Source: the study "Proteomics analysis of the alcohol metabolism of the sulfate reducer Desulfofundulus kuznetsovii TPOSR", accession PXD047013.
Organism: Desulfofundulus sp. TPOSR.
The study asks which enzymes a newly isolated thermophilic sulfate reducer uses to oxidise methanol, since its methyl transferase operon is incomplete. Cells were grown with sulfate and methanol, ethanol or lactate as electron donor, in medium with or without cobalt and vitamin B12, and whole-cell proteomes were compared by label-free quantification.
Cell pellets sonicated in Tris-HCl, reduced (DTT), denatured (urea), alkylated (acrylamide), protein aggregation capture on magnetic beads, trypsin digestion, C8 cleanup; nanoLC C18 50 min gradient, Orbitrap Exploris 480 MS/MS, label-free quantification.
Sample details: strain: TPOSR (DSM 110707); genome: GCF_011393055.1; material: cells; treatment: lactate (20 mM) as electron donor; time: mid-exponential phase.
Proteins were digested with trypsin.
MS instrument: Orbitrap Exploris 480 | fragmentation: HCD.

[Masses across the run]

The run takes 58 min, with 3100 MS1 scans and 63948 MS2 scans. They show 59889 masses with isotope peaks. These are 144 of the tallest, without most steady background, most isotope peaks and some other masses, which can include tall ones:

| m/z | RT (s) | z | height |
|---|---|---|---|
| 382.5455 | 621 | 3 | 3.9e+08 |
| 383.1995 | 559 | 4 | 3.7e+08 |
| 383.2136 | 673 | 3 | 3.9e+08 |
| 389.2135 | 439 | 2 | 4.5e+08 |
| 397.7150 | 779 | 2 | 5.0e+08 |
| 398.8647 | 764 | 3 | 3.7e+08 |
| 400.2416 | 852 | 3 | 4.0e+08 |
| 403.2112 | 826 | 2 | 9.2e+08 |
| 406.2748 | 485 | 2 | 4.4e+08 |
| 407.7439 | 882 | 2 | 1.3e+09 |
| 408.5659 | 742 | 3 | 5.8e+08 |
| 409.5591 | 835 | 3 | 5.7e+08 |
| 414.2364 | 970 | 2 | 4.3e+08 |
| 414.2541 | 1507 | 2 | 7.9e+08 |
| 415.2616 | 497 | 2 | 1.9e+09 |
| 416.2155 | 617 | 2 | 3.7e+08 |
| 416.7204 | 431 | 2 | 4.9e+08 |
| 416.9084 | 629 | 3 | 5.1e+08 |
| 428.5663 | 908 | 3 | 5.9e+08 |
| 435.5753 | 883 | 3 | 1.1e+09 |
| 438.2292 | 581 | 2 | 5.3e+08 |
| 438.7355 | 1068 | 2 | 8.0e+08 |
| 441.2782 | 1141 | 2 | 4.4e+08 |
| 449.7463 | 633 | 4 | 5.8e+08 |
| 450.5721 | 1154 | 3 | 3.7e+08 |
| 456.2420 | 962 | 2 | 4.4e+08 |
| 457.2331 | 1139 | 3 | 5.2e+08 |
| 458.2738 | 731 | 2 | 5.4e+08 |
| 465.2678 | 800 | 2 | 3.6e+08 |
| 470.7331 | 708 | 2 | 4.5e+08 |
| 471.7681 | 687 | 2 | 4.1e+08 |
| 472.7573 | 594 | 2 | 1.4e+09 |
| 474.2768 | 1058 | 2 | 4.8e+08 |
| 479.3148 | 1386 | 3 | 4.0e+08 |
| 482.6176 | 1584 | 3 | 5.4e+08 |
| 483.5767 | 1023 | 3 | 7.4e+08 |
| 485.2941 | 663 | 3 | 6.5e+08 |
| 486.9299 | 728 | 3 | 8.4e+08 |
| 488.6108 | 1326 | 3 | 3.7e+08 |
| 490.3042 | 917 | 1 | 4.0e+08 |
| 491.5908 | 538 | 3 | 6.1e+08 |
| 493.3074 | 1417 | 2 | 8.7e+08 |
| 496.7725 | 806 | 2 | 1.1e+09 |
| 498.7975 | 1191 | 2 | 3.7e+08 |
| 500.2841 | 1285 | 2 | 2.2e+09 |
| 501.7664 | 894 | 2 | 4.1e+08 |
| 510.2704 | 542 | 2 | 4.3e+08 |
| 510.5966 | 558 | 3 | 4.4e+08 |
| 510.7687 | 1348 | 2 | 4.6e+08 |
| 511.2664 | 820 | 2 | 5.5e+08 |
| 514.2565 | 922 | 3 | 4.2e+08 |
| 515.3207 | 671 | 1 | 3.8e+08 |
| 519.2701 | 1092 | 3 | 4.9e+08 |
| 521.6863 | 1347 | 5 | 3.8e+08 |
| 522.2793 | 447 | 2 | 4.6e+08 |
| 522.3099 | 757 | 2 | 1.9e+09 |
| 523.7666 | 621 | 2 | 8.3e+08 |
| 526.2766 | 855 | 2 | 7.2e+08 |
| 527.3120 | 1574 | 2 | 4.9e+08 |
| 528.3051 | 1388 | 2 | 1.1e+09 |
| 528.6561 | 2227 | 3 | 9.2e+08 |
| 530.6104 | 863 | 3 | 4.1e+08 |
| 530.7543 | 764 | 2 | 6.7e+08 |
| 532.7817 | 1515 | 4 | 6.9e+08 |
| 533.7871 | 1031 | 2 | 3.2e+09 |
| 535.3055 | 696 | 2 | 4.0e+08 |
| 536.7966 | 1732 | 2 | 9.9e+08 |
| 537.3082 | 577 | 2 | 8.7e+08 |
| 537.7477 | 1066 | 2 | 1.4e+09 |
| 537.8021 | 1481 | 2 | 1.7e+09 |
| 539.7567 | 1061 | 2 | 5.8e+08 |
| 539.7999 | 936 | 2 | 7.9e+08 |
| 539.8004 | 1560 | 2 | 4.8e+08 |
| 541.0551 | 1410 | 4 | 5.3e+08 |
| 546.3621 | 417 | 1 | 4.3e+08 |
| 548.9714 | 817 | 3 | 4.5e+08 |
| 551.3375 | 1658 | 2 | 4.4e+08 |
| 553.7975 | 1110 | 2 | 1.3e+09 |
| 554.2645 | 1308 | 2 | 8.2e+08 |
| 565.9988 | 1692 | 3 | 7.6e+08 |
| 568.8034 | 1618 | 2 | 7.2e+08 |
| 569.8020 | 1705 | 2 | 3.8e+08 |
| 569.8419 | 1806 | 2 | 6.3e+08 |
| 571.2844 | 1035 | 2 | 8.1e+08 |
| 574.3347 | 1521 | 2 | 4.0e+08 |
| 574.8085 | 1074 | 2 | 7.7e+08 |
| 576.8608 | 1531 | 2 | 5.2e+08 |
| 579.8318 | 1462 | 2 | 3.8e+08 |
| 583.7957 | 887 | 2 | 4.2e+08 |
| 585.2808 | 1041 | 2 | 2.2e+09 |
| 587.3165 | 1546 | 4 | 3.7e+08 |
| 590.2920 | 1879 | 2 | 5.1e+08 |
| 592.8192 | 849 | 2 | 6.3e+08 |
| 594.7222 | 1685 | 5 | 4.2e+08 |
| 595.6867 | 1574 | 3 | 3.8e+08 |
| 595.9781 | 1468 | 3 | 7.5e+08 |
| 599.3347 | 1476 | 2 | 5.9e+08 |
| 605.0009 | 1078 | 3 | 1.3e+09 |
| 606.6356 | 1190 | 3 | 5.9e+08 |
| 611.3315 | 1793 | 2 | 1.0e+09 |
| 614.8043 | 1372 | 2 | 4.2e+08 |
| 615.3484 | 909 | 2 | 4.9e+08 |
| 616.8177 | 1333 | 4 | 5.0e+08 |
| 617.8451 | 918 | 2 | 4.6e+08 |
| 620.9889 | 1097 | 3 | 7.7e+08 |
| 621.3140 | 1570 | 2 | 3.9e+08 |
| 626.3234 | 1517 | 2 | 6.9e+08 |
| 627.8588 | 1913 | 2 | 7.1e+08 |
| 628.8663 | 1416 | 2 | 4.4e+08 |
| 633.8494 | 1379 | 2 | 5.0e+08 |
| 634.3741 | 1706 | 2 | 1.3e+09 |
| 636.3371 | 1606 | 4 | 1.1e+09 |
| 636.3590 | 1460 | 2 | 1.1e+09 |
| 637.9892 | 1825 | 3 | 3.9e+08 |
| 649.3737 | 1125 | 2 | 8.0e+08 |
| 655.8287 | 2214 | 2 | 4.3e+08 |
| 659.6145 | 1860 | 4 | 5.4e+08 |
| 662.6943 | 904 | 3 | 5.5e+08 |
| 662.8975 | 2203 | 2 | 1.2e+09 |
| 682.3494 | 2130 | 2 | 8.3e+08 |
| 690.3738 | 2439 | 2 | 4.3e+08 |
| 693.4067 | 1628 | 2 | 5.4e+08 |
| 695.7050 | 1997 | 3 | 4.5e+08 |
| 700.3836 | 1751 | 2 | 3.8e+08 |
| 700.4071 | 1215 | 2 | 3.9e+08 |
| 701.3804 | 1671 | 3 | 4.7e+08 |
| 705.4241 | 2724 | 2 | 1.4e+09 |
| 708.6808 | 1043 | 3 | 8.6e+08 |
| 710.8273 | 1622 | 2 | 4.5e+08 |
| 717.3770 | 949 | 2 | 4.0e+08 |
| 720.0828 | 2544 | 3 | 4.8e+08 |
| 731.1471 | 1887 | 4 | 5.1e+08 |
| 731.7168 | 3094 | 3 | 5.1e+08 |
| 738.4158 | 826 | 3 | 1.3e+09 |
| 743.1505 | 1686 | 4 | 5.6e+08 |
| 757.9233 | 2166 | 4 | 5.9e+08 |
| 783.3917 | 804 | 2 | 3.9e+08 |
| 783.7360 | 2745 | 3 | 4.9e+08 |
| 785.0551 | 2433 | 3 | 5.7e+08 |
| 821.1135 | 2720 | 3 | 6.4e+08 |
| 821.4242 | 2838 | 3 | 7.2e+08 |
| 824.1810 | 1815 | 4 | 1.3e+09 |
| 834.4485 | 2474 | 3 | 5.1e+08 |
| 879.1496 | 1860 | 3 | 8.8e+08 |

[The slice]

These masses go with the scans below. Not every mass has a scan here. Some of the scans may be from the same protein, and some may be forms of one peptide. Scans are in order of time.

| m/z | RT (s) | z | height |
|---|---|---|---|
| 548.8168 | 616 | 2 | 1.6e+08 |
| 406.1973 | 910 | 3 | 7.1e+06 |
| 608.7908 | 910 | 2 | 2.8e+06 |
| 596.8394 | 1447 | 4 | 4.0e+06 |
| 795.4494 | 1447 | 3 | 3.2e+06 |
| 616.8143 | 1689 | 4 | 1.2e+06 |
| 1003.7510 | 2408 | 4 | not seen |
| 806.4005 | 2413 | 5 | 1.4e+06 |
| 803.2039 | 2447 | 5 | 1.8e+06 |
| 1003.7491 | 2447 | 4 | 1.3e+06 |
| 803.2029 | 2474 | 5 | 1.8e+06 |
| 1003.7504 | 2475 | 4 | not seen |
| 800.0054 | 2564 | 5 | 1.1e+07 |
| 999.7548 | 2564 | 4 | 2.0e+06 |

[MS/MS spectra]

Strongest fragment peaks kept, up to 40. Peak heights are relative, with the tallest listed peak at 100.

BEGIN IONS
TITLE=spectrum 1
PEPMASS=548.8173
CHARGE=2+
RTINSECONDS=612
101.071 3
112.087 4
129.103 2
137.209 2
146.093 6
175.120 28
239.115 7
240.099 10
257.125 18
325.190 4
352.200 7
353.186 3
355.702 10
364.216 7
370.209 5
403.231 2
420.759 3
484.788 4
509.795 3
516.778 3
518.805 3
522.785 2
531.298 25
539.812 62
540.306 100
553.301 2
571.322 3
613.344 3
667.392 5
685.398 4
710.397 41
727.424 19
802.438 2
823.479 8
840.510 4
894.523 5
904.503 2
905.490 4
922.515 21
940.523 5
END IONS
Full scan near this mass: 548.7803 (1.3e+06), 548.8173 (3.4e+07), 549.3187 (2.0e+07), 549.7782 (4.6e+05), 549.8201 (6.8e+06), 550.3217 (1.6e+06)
Peak labels: [(175.120, "y1 +R"), (403.231, "y3 +VE"), (727.424, "y6 +PAR"), (364.216, "y6^2+"), (840.510, "y7 +I"), (420.759, "y7^2+"), (484.788, "y8^2+ +Q"), (257.125, "b2 +QQ"), (370.209, "b3 +I"), (922.515, "b8"), (613.344, "y5-17"), (710.397, "y6-17"), (355.702, "y6-17^2+"), (823.479, "y7-17"), (239.115, "b2-18"), (240.099, "b2-17"), (352.200, "b3-18"), (353.186, "b3-17"), (904.503, "b8-18"), (905.490, "b8-17"), (101.071, "a1"), (894.523, "a8"), (539.812, "precursor-18^2+"), (540.306, "precursor-17^2+"), (112.087, "R-17 immonium")]
Possible identities: {"QQIPARVER": "very high"}

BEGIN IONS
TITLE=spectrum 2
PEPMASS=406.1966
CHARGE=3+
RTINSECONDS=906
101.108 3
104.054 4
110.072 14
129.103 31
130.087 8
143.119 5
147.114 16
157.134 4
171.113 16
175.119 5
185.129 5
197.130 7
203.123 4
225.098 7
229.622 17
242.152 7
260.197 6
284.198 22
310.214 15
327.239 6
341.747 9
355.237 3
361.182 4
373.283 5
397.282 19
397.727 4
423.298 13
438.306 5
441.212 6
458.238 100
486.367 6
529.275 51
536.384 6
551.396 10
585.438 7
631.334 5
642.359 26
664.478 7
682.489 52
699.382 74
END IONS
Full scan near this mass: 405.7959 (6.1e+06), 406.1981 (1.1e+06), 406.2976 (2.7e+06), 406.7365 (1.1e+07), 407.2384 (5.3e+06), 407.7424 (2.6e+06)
Peak labels: none
Possible identities: none found

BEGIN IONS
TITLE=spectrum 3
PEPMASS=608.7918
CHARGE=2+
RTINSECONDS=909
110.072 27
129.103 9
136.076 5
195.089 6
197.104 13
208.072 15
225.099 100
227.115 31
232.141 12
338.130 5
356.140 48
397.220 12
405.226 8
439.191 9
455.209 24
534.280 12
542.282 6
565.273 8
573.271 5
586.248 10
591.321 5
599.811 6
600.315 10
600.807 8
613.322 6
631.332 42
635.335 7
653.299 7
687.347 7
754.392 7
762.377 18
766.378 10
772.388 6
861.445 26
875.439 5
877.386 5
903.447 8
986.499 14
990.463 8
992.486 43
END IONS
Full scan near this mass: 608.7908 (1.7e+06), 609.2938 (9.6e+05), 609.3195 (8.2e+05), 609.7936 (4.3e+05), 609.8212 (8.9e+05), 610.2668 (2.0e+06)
Peak labels: [(227.115, "y2 +HA"), (397.220, "y4 +GI"), (534.280, "y5 +H"), (631.332, "y6 +P"), (762.377, "y7 +M"), (861.445, "y8 +V"), (992.486, "y9 +M"), (565.273, "y10^2+ +H"), (225.099, "b2 +SH"), (356.140, "b3 +M"), (455.209, "b4 +V"), (586.248, "b5 +M"), (877.386, "b8 +PHG"), (439.191, "b8^2+"), (990.463, "b9 +I"), (338.130, "b3-18"), (197.104, "a2"), (195.089, "int. HG"), (405.226, "int. PHGI"), (542.282, "int. PHGIH"), (110.072, "H immonium")]
Possible identities: {"SHMVMPHGIHA": "very high"}

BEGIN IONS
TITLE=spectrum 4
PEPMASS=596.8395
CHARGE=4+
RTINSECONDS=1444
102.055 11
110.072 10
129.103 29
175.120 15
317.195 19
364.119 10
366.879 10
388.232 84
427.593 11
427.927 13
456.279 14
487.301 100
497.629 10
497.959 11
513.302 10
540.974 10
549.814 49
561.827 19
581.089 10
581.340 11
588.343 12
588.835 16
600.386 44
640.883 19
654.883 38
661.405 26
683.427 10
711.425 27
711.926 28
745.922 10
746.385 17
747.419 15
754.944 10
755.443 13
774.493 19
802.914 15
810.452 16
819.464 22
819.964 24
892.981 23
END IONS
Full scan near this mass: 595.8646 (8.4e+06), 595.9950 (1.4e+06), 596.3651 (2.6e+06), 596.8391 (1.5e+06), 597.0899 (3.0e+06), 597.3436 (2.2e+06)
Peak labels: [(175.120, "y1 +R"), (317.195, "y3 +AA"), (388.232, "y4 +A"), (487.301, "y5 +V"), (600.386, "y6 +I"), (747.419, "y7 +M(ox)"), (549.814, "b10^2+"), (366.879, "b10^3+"), (654.883, "b12^2+ +PL"), (711.425, "b13^2+ +L"), (754.944, "b14^2+ +S"), (819.464, "b15^2+ +E"), (892.981, "b16^2+ +M(ox)"), (683.427, "y7-64"), (810.452, "b15-18^2+"), (364.119, "int. SEM(ox)"), (102.055, "E immonium"), (110.072, "H immonium"), (711.926, "b13^2+ M+1"), (755.443, "b14^2+ M+1"), (819.964, "b15^2+ M+1")]
Possible identities: {"KVNIVVHGHNPLLSEM(ox)IVAAAR": "high"}

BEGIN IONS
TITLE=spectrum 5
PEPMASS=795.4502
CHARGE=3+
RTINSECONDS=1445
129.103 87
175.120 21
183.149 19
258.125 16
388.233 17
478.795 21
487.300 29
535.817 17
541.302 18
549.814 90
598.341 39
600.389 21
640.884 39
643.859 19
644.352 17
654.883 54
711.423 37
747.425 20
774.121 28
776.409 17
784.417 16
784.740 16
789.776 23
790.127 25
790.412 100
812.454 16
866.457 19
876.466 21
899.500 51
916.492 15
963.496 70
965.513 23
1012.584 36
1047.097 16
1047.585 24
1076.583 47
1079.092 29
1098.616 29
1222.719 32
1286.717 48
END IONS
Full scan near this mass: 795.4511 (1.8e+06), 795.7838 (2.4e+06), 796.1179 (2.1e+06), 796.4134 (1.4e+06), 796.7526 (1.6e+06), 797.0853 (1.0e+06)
Same neutral mass as scan 4, at another charge and at about the same time. Shared peaks include scan 4's b10^2+, b12^2+, b13^2+, y1, y4, y5, y6 and y7.
Peak labels: [(175.120, "y1 +R"), (388.233, "y4 +AAA"), (487.300, "y5 +V"), (600.389, "y6 +I"), (747.425, "y7 +M(ox)"), (876.466, "y8 +E"), (963.496, "y9 +S"), (1076.583, "y10 +L"), (1286.717, "y12 +PL"), (643.859, "y12^2+"), (866.457, "y16^2+"), (965.513, "y18^2+ +VV"), (1079.092, "y20^2+ +NI"), (1098.616, "b10"), (549.814, "b10^2+"), (598.341, "b11^2+ +P"), (654.883, "b12^2+ +L"), (711.423, "b13^2+ +L"), (899.500, "y9-64"), (1012.584, "y10-64"), (1222.719, "y12-64"), (541.302, "b10-17^2+"), (774.121, "precursor-64^3+"), (789.776, "precursor-17^3+")]
Possible identities: {"KVNIVVHGHNPLLSEM(ox)IVAAAR": "very high"}

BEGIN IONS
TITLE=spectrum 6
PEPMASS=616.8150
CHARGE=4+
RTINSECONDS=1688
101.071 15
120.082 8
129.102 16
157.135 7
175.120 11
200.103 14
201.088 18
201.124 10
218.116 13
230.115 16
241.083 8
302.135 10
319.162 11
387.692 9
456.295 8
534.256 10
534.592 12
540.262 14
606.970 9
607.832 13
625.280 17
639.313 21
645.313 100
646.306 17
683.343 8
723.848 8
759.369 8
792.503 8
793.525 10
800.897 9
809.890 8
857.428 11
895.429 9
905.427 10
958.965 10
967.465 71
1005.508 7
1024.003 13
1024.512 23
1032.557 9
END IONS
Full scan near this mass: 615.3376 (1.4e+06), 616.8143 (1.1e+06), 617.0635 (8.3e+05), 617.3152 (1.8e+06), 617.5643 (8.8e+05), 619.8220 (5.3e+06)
Peak labels: [(218.116, "y2 +QA"), (319.162, "y3 +T"), (387.692, "b6^2+"), (905.427, "b7 +M"), (723.848, "b12^2+"), (759.369, "b13^2+ +A"), (809.890, "b14^2+ +T"), (540.262, "b14^3+"), (606.970, "b16^3+ +IS"), (967.465, "b17^2+ +D"), (645.313, "b17^3+"), (1024.003, "b18^2+ +L"), (200.103, "y2-18"), (201.088, "y2-17"), (302.135, "y3-17"), (646.306, "b11-18^2+"), (800.897, "b14-18^2+"), (857.428, "b15-18^2+"), (958.965, "b17-17^2+"), (201.124, "int. IS"), (230.115, "int. TQ"), (101.071, "Q immonium"), (1024.512, "b18^2+ M+1")]
Possible identities: {"YRSHMVMPHGIHATISDLVTQA": "high"}

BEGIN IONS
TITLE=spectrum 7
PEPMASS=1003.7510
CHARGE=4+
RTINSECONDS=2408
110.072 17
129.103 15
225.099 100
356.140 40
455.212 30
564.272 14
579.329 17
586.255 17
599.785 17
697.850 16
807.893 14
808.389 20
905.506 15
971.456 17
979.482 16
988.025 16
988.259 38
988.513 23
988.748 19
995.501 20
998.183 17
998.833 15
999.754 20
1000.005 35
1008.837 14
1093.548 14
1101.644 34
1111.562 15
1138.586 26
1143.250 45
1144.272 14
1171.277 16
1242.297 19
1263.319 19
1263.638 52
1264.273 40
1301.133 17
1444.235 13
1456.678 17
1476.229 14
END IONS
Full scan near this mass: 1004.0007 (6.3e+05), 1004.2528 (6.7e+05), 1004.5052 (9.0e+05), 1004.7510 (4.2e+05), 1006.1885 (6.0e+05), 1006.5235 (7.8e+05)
Relative to scan 3, this peptide measures about 2795.41 Da heavier. The peaks in common include that scan's b2, b3, b4 and b5.
Peak labels: [(579.329, "y5"), (905.506, "y8 +NLV"), (1101.644, "y10 +PV"), (1093.548, "y20^2+"), (1263.319, "y35^3+"), (225.099, "b2 +SH"), (356.140, "b3 +M"), (455.212, "b4 +V"), (586.255, "b5 +M"), (564.272, "b10^2+"), (599.785, "b11^2+ +A"), (807.893, "b15^2+"), (697.850, "b13-18^2+"), (110.072, "H immonium"), (808.389, "b15^2+ M+1")]
Possible identities: {"SHMVMPHGIHATISDLVTQAHVGM(ox)DNDPVNLVFSAVR": "high"}

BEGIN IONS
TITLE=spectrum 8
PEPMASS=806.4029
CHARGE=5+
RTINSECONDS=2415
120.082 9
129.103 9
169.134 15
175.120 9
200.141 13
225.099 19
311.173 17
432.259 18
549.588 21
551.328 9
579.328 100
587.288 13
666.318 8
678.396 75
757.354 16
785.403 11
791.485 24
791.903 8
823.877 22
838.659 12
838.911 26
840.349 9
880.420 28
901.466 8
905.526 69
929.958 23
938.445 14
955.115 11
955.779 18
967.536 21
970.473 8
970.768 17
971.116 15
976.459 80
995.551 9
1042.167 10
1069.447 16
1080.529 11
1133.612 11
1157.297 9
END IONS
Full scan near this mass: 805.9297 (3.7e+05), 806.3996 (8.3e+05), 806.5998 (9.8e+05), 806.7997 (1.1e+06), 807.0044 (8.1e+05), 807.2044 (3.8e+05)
Relative to scan 7, the neutral mass is about 16.00 Da heavier. The peaks in common include scan 7's b2, y5 and y8.
Peak labels: [(175.120, "y1 +R"), (432.259, "y4 +SAV"), (579.328, "y5 +F"), (678.396, "y6 +V"), (791.485, "y7 +L"), (905.526, "y8 +N"), (551.328, "y10^2+ +PV"), (225.099, "b2 +SH"), (823.877, "b15^2+"), (549.588, "b15^3+"), (880.420, "b16^2+ +L"), (587.288, "b16^3+"), (929.958, "b17^2+ +V"), (976.459, "b27^3+"), (757.354, "b14-18^2+"), (311.173, "int. PVN"), (120.082, "F immonium")]
Possible identities: {"SHM(ox)VM(ox)PHGIHATISDLVTQAHVGMDNDPVNLVFSAVR": "high"}

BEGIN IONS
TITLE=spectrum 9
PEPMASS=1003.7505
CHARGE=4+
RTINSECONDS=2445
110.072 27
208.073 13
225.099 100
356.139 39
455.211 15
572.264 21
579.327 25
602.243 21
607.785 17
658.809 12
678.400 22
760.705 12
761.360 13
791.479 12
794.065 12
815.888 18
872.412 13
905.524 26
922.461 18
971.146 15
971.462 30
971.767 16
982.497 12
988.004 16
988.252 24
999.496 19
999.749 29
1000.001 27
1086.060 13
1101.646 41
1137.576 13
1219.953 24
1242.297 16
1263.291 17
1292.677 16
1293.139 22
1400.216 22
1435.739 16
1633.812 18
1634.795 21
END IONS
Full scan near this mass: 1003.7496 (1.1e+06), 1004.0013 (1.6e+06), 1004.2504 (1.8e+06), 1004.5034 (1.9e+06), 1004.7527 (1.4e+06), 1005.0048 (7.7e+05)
The same precursor as scan 7. A modification may sit on another residue here, which would move the fragments between the two sites. Shared peaks include that scan's b2, b3, b4, y5, y8, y10 and y35^3+.
Peak labels: [(579.327, "y5"), (678.400, "y6 +V"), (791.479, "y7 +L"), (905.524, "y8 +N"), (1101.646, "y10 +PV"), (1633.812, "y15"), (1137.576, "y32^3+"), (1263.291, "y35^3+ +MVM(ox)"), (225.099, "b2 +SH"), (356.139, "b3 +M"), (455.211, "b4 +V"), (602.243, "b5 +M(ox)"), (572.264, "b10^2+"), (607.785, "b11^2+ +A"), (815.888, "b15^2+"), (872.412, "b16^2+ +L"), (760.705, "b21^3+"), (999.496, "precursor-17^4+"), (110.072, "H immonium"), (999.749, "precursor-17^4+ M+1"), (1000.001, "precursor-17^4+ M+2")]
Possible identities: {"SHMVM(ox)PHGIHATISDLVTQAHVGMDNDPVNLVFSAVR": "high"}

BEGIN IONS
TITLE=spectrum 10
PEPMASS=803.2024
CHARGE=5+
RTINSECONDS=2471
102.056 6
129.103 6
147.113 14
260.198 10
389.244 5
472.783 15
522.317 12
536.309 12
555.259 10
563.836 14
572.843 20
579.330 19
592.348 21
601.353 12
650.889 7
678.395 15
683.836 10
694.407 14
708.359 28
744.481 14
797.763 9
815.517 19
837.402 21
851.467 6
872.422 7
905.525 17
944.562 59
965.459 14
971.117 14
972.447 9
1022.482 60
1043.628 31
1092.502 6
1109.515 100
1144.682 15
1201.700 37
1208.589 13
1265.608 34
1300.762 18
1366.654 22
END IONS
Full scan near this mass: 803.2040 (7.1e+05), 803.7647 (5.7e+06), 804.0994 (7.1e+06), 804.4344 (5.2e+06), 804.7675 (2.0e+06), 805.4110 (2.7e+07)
Peak labels: [(579.330, "y5"), (678.395, "y6 +V"), (905.525, "y8 +NL"), (872.422, "b16^2+"), (971.117, "b27^3+")]
Possible identities: {"SHM(ox)VMPHGIHATISDLVTQAHVGMDNDPVNLVFSAVR": "very low", "SHMVM(ox)PHGIHATISDLVTQAHVGMDNDPVNLVFSAVR": "very low"}

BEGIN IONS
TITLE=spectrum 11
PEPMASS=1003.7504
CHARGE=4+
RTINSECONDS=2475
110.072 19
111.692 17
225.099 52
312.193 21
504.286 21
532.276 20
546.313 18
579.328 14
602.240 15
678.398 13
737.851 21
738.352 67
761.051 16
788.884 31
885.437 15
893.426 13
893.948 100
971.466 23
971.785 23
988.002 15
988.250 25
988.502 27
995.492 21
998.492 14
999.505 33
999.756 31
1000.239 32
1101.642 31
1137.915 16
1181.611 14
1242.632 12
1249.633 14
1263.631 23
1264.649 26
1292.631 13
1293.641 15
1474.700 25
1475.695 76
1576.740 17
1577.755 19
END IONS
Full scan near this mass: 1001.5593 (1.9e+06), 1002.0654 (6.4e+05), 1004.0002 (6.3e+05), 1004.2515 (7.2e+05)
Peak labels: [(579.328, "y5"), (678.398, "y6 +V"), (1101.642, "y10"), (788.884, "y14^2+"), (1292.631, "y24^2+"), (225.099, "b2 +SH"), (602.240, "b5 +MVM(ox)"), (999.505, "precursor-17^4+"), (110.072, "H immonium"), (999.756, "precursor-17^4+ M+1")]
Possible identities: {"SHMVM(ox)PHGIHATISDLVTQAHVGMDNDPVNLVFSAVR": "very low", "SHM(ox)VMPHGIHATISDLVTQAHVGMDNDPVNLVFSAVR": "very low"}

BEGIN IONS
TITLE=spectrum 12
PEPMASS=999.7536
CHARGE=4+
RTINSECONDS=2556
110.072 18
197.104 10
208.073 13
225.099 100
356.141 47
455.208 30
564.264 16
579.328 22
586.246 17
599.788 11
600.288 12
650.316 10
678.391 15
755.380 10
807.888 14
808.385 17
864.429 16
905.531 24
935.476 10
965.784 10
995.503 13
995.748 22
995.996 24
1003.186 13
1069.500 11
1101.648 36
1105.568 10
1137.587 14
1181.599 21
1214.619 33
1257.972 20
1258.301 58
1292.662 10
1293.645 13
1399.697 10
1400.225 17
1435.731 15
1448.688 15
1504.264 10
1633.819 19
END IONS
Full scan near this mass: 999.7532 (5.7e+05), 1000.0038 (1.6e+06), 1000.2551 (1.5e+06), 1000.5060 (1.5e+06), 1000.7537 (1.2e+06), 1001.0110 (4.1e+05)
Compared with scan 9, this peptide measures about 15.99 Da lighter. Recurring here: that scan's b3, b4, y5, y6, y8, y10, y15 and y32^3+. Shifted by that mass, divided by the ion's charge: scan 9's b5 to 586.246, b10^2+ to 564.264, b11^2+ to 599.788, b15^2+ to 807.888, b16^2+ to 864.429.
Peak labels: [(579.328, "y5"), (678.391, "y6 +V"), (905.531, "y8 +NL"), (1101.648, "y10 +PV"), (1633.819, "y15"), (935.476, "y17^2+ +HV"), (1292.662, "y24^2+"), (1399.697, "y26^2+ +TI"), (1137.587, "y32^3+"), (1257.972, "y35^3+ +MVM"), (225.099, "b2 +SH"), (356.141, "b3 +M"), (455.208, "b4 +V"), (586.246, "b5 +M"), (564.264, "b10^2+"), (599.788, "b11^2+ +A"), (650.316, "b12^2+ +T"), (807.888, "b15^2+ +ISD"), (864.429, "b16^2+ +L"), (755.380, "b21^3+"), (965.784, "b27^3+"), (808.385, "y15-18^2+"), (197.104, "a2"), (995.503, "precursor-17^4+"), (110.072, "H immonium"), (600.288, "b11^2+ M+1"), (995.748, "precursor-17^4+ M+1"), (995.996, "precursor-17^4+ M+2"), (1258.301, "y35^3+ M+1")]
Possible identities: {"SHMVMPHGIHATISDLVTQAHVGMDNDPVNLVFSAVR": "high"}

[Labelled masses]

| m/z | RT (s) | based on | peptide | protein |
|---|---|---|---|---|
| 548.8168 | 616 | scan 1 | QQIPARVER | Carbon monoxide dehydrogenase (A0A1M6DNC7) |
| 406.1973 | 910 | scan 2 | unlabelled | - |
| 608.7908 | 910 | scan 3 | SHMVMPHGIHA | Carbon monoxide dehydrogenase (A0A1M6DNC7) |
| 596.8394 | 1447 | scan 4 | KVNIVVHGHNPLLSEM(ox)IVAAAR | Carbon monoxide dehydrogenase (A0A1M6DNC7) |
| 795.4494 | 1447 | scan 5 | KVNIVVHGHNPLLSEM(ox)IVAAAR | Carbon monoxide dehydrogenase (A0A1M6DNC7) |
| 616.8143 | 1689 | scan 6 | YRSHMVMPHGIHATISDLVTQA | Carbon monoxide dehydrogenase (A0A1M6DNC7) |
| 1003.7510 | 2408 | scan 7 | SHMVMPHGIHATISDLVTQAHVGM(ox)DNDPVNLVFSAVR | Carbon monoxide dehydrogenase (A0A1M6DNC7) |
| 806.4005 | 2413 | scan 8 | SHM(ox)VM(ox)PHGIHATISDLVTQAHVGMDNDPVNLVFSAVR | Carbon monoxide dehydrogenase (A0A1M6DNC7) |
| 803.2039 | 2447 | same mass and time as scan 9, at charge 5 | SHMVM(ox)PHGIHATISDLVTQAHVGMDNDPVNLVFSAVR | Carbon monoxide dehydrogenase (A0A1M6DNC7) |
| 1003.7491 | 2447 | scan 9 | SHMVM(ox)PHGIHATISDLVTQAHVGMDNDPVNLVFSAVR | Carbon monoxide dehydrogenase (A0A1M6DNC7) |
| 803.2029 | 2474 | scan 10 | SHM(ox)VMPHGIHATISDLVTQAHVGMDNDPVNLVFSAVR (only a guess) | Carbon monoxide dehydrogenase (A0A1M6DNC7), if the peptide is right |
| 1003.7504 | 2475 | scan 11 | SHMVM(ox)PHGIHATISDLVTQAHVGMDNDPVNLVFSAVR (only a guess) | Carbon monoxide dehydrogenase (A0A1M6DNC7), if the peptide is right |
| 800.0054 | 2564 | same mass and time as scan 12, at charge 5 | SHMVMPHGIHATISDLVTQAHVGMDNDPVNLVFSAVR | Carbon monoxide dehydrogenase (A0A1M6DNC7) |
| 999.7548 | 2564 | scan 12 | SHMVMPHGIHATISDLVTQAHVGMDNDPVNLVFSAVR | Carbon monoxide dehydrogenase (A0A1M6DNC7) |

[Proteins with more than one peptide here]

- Scans 1, 3, 4, 5, 6, 7, 8, 9 and 12: 5 peptides of Carbon monoxide dehydrogenase (SAMN02745219_00981, A0A1M6DNC7, Desulfofundulus thermosubterraneus). These scans cover residues 190-237 and 276-297 of its 673 residues. Scans 10 and 11 may belong here too.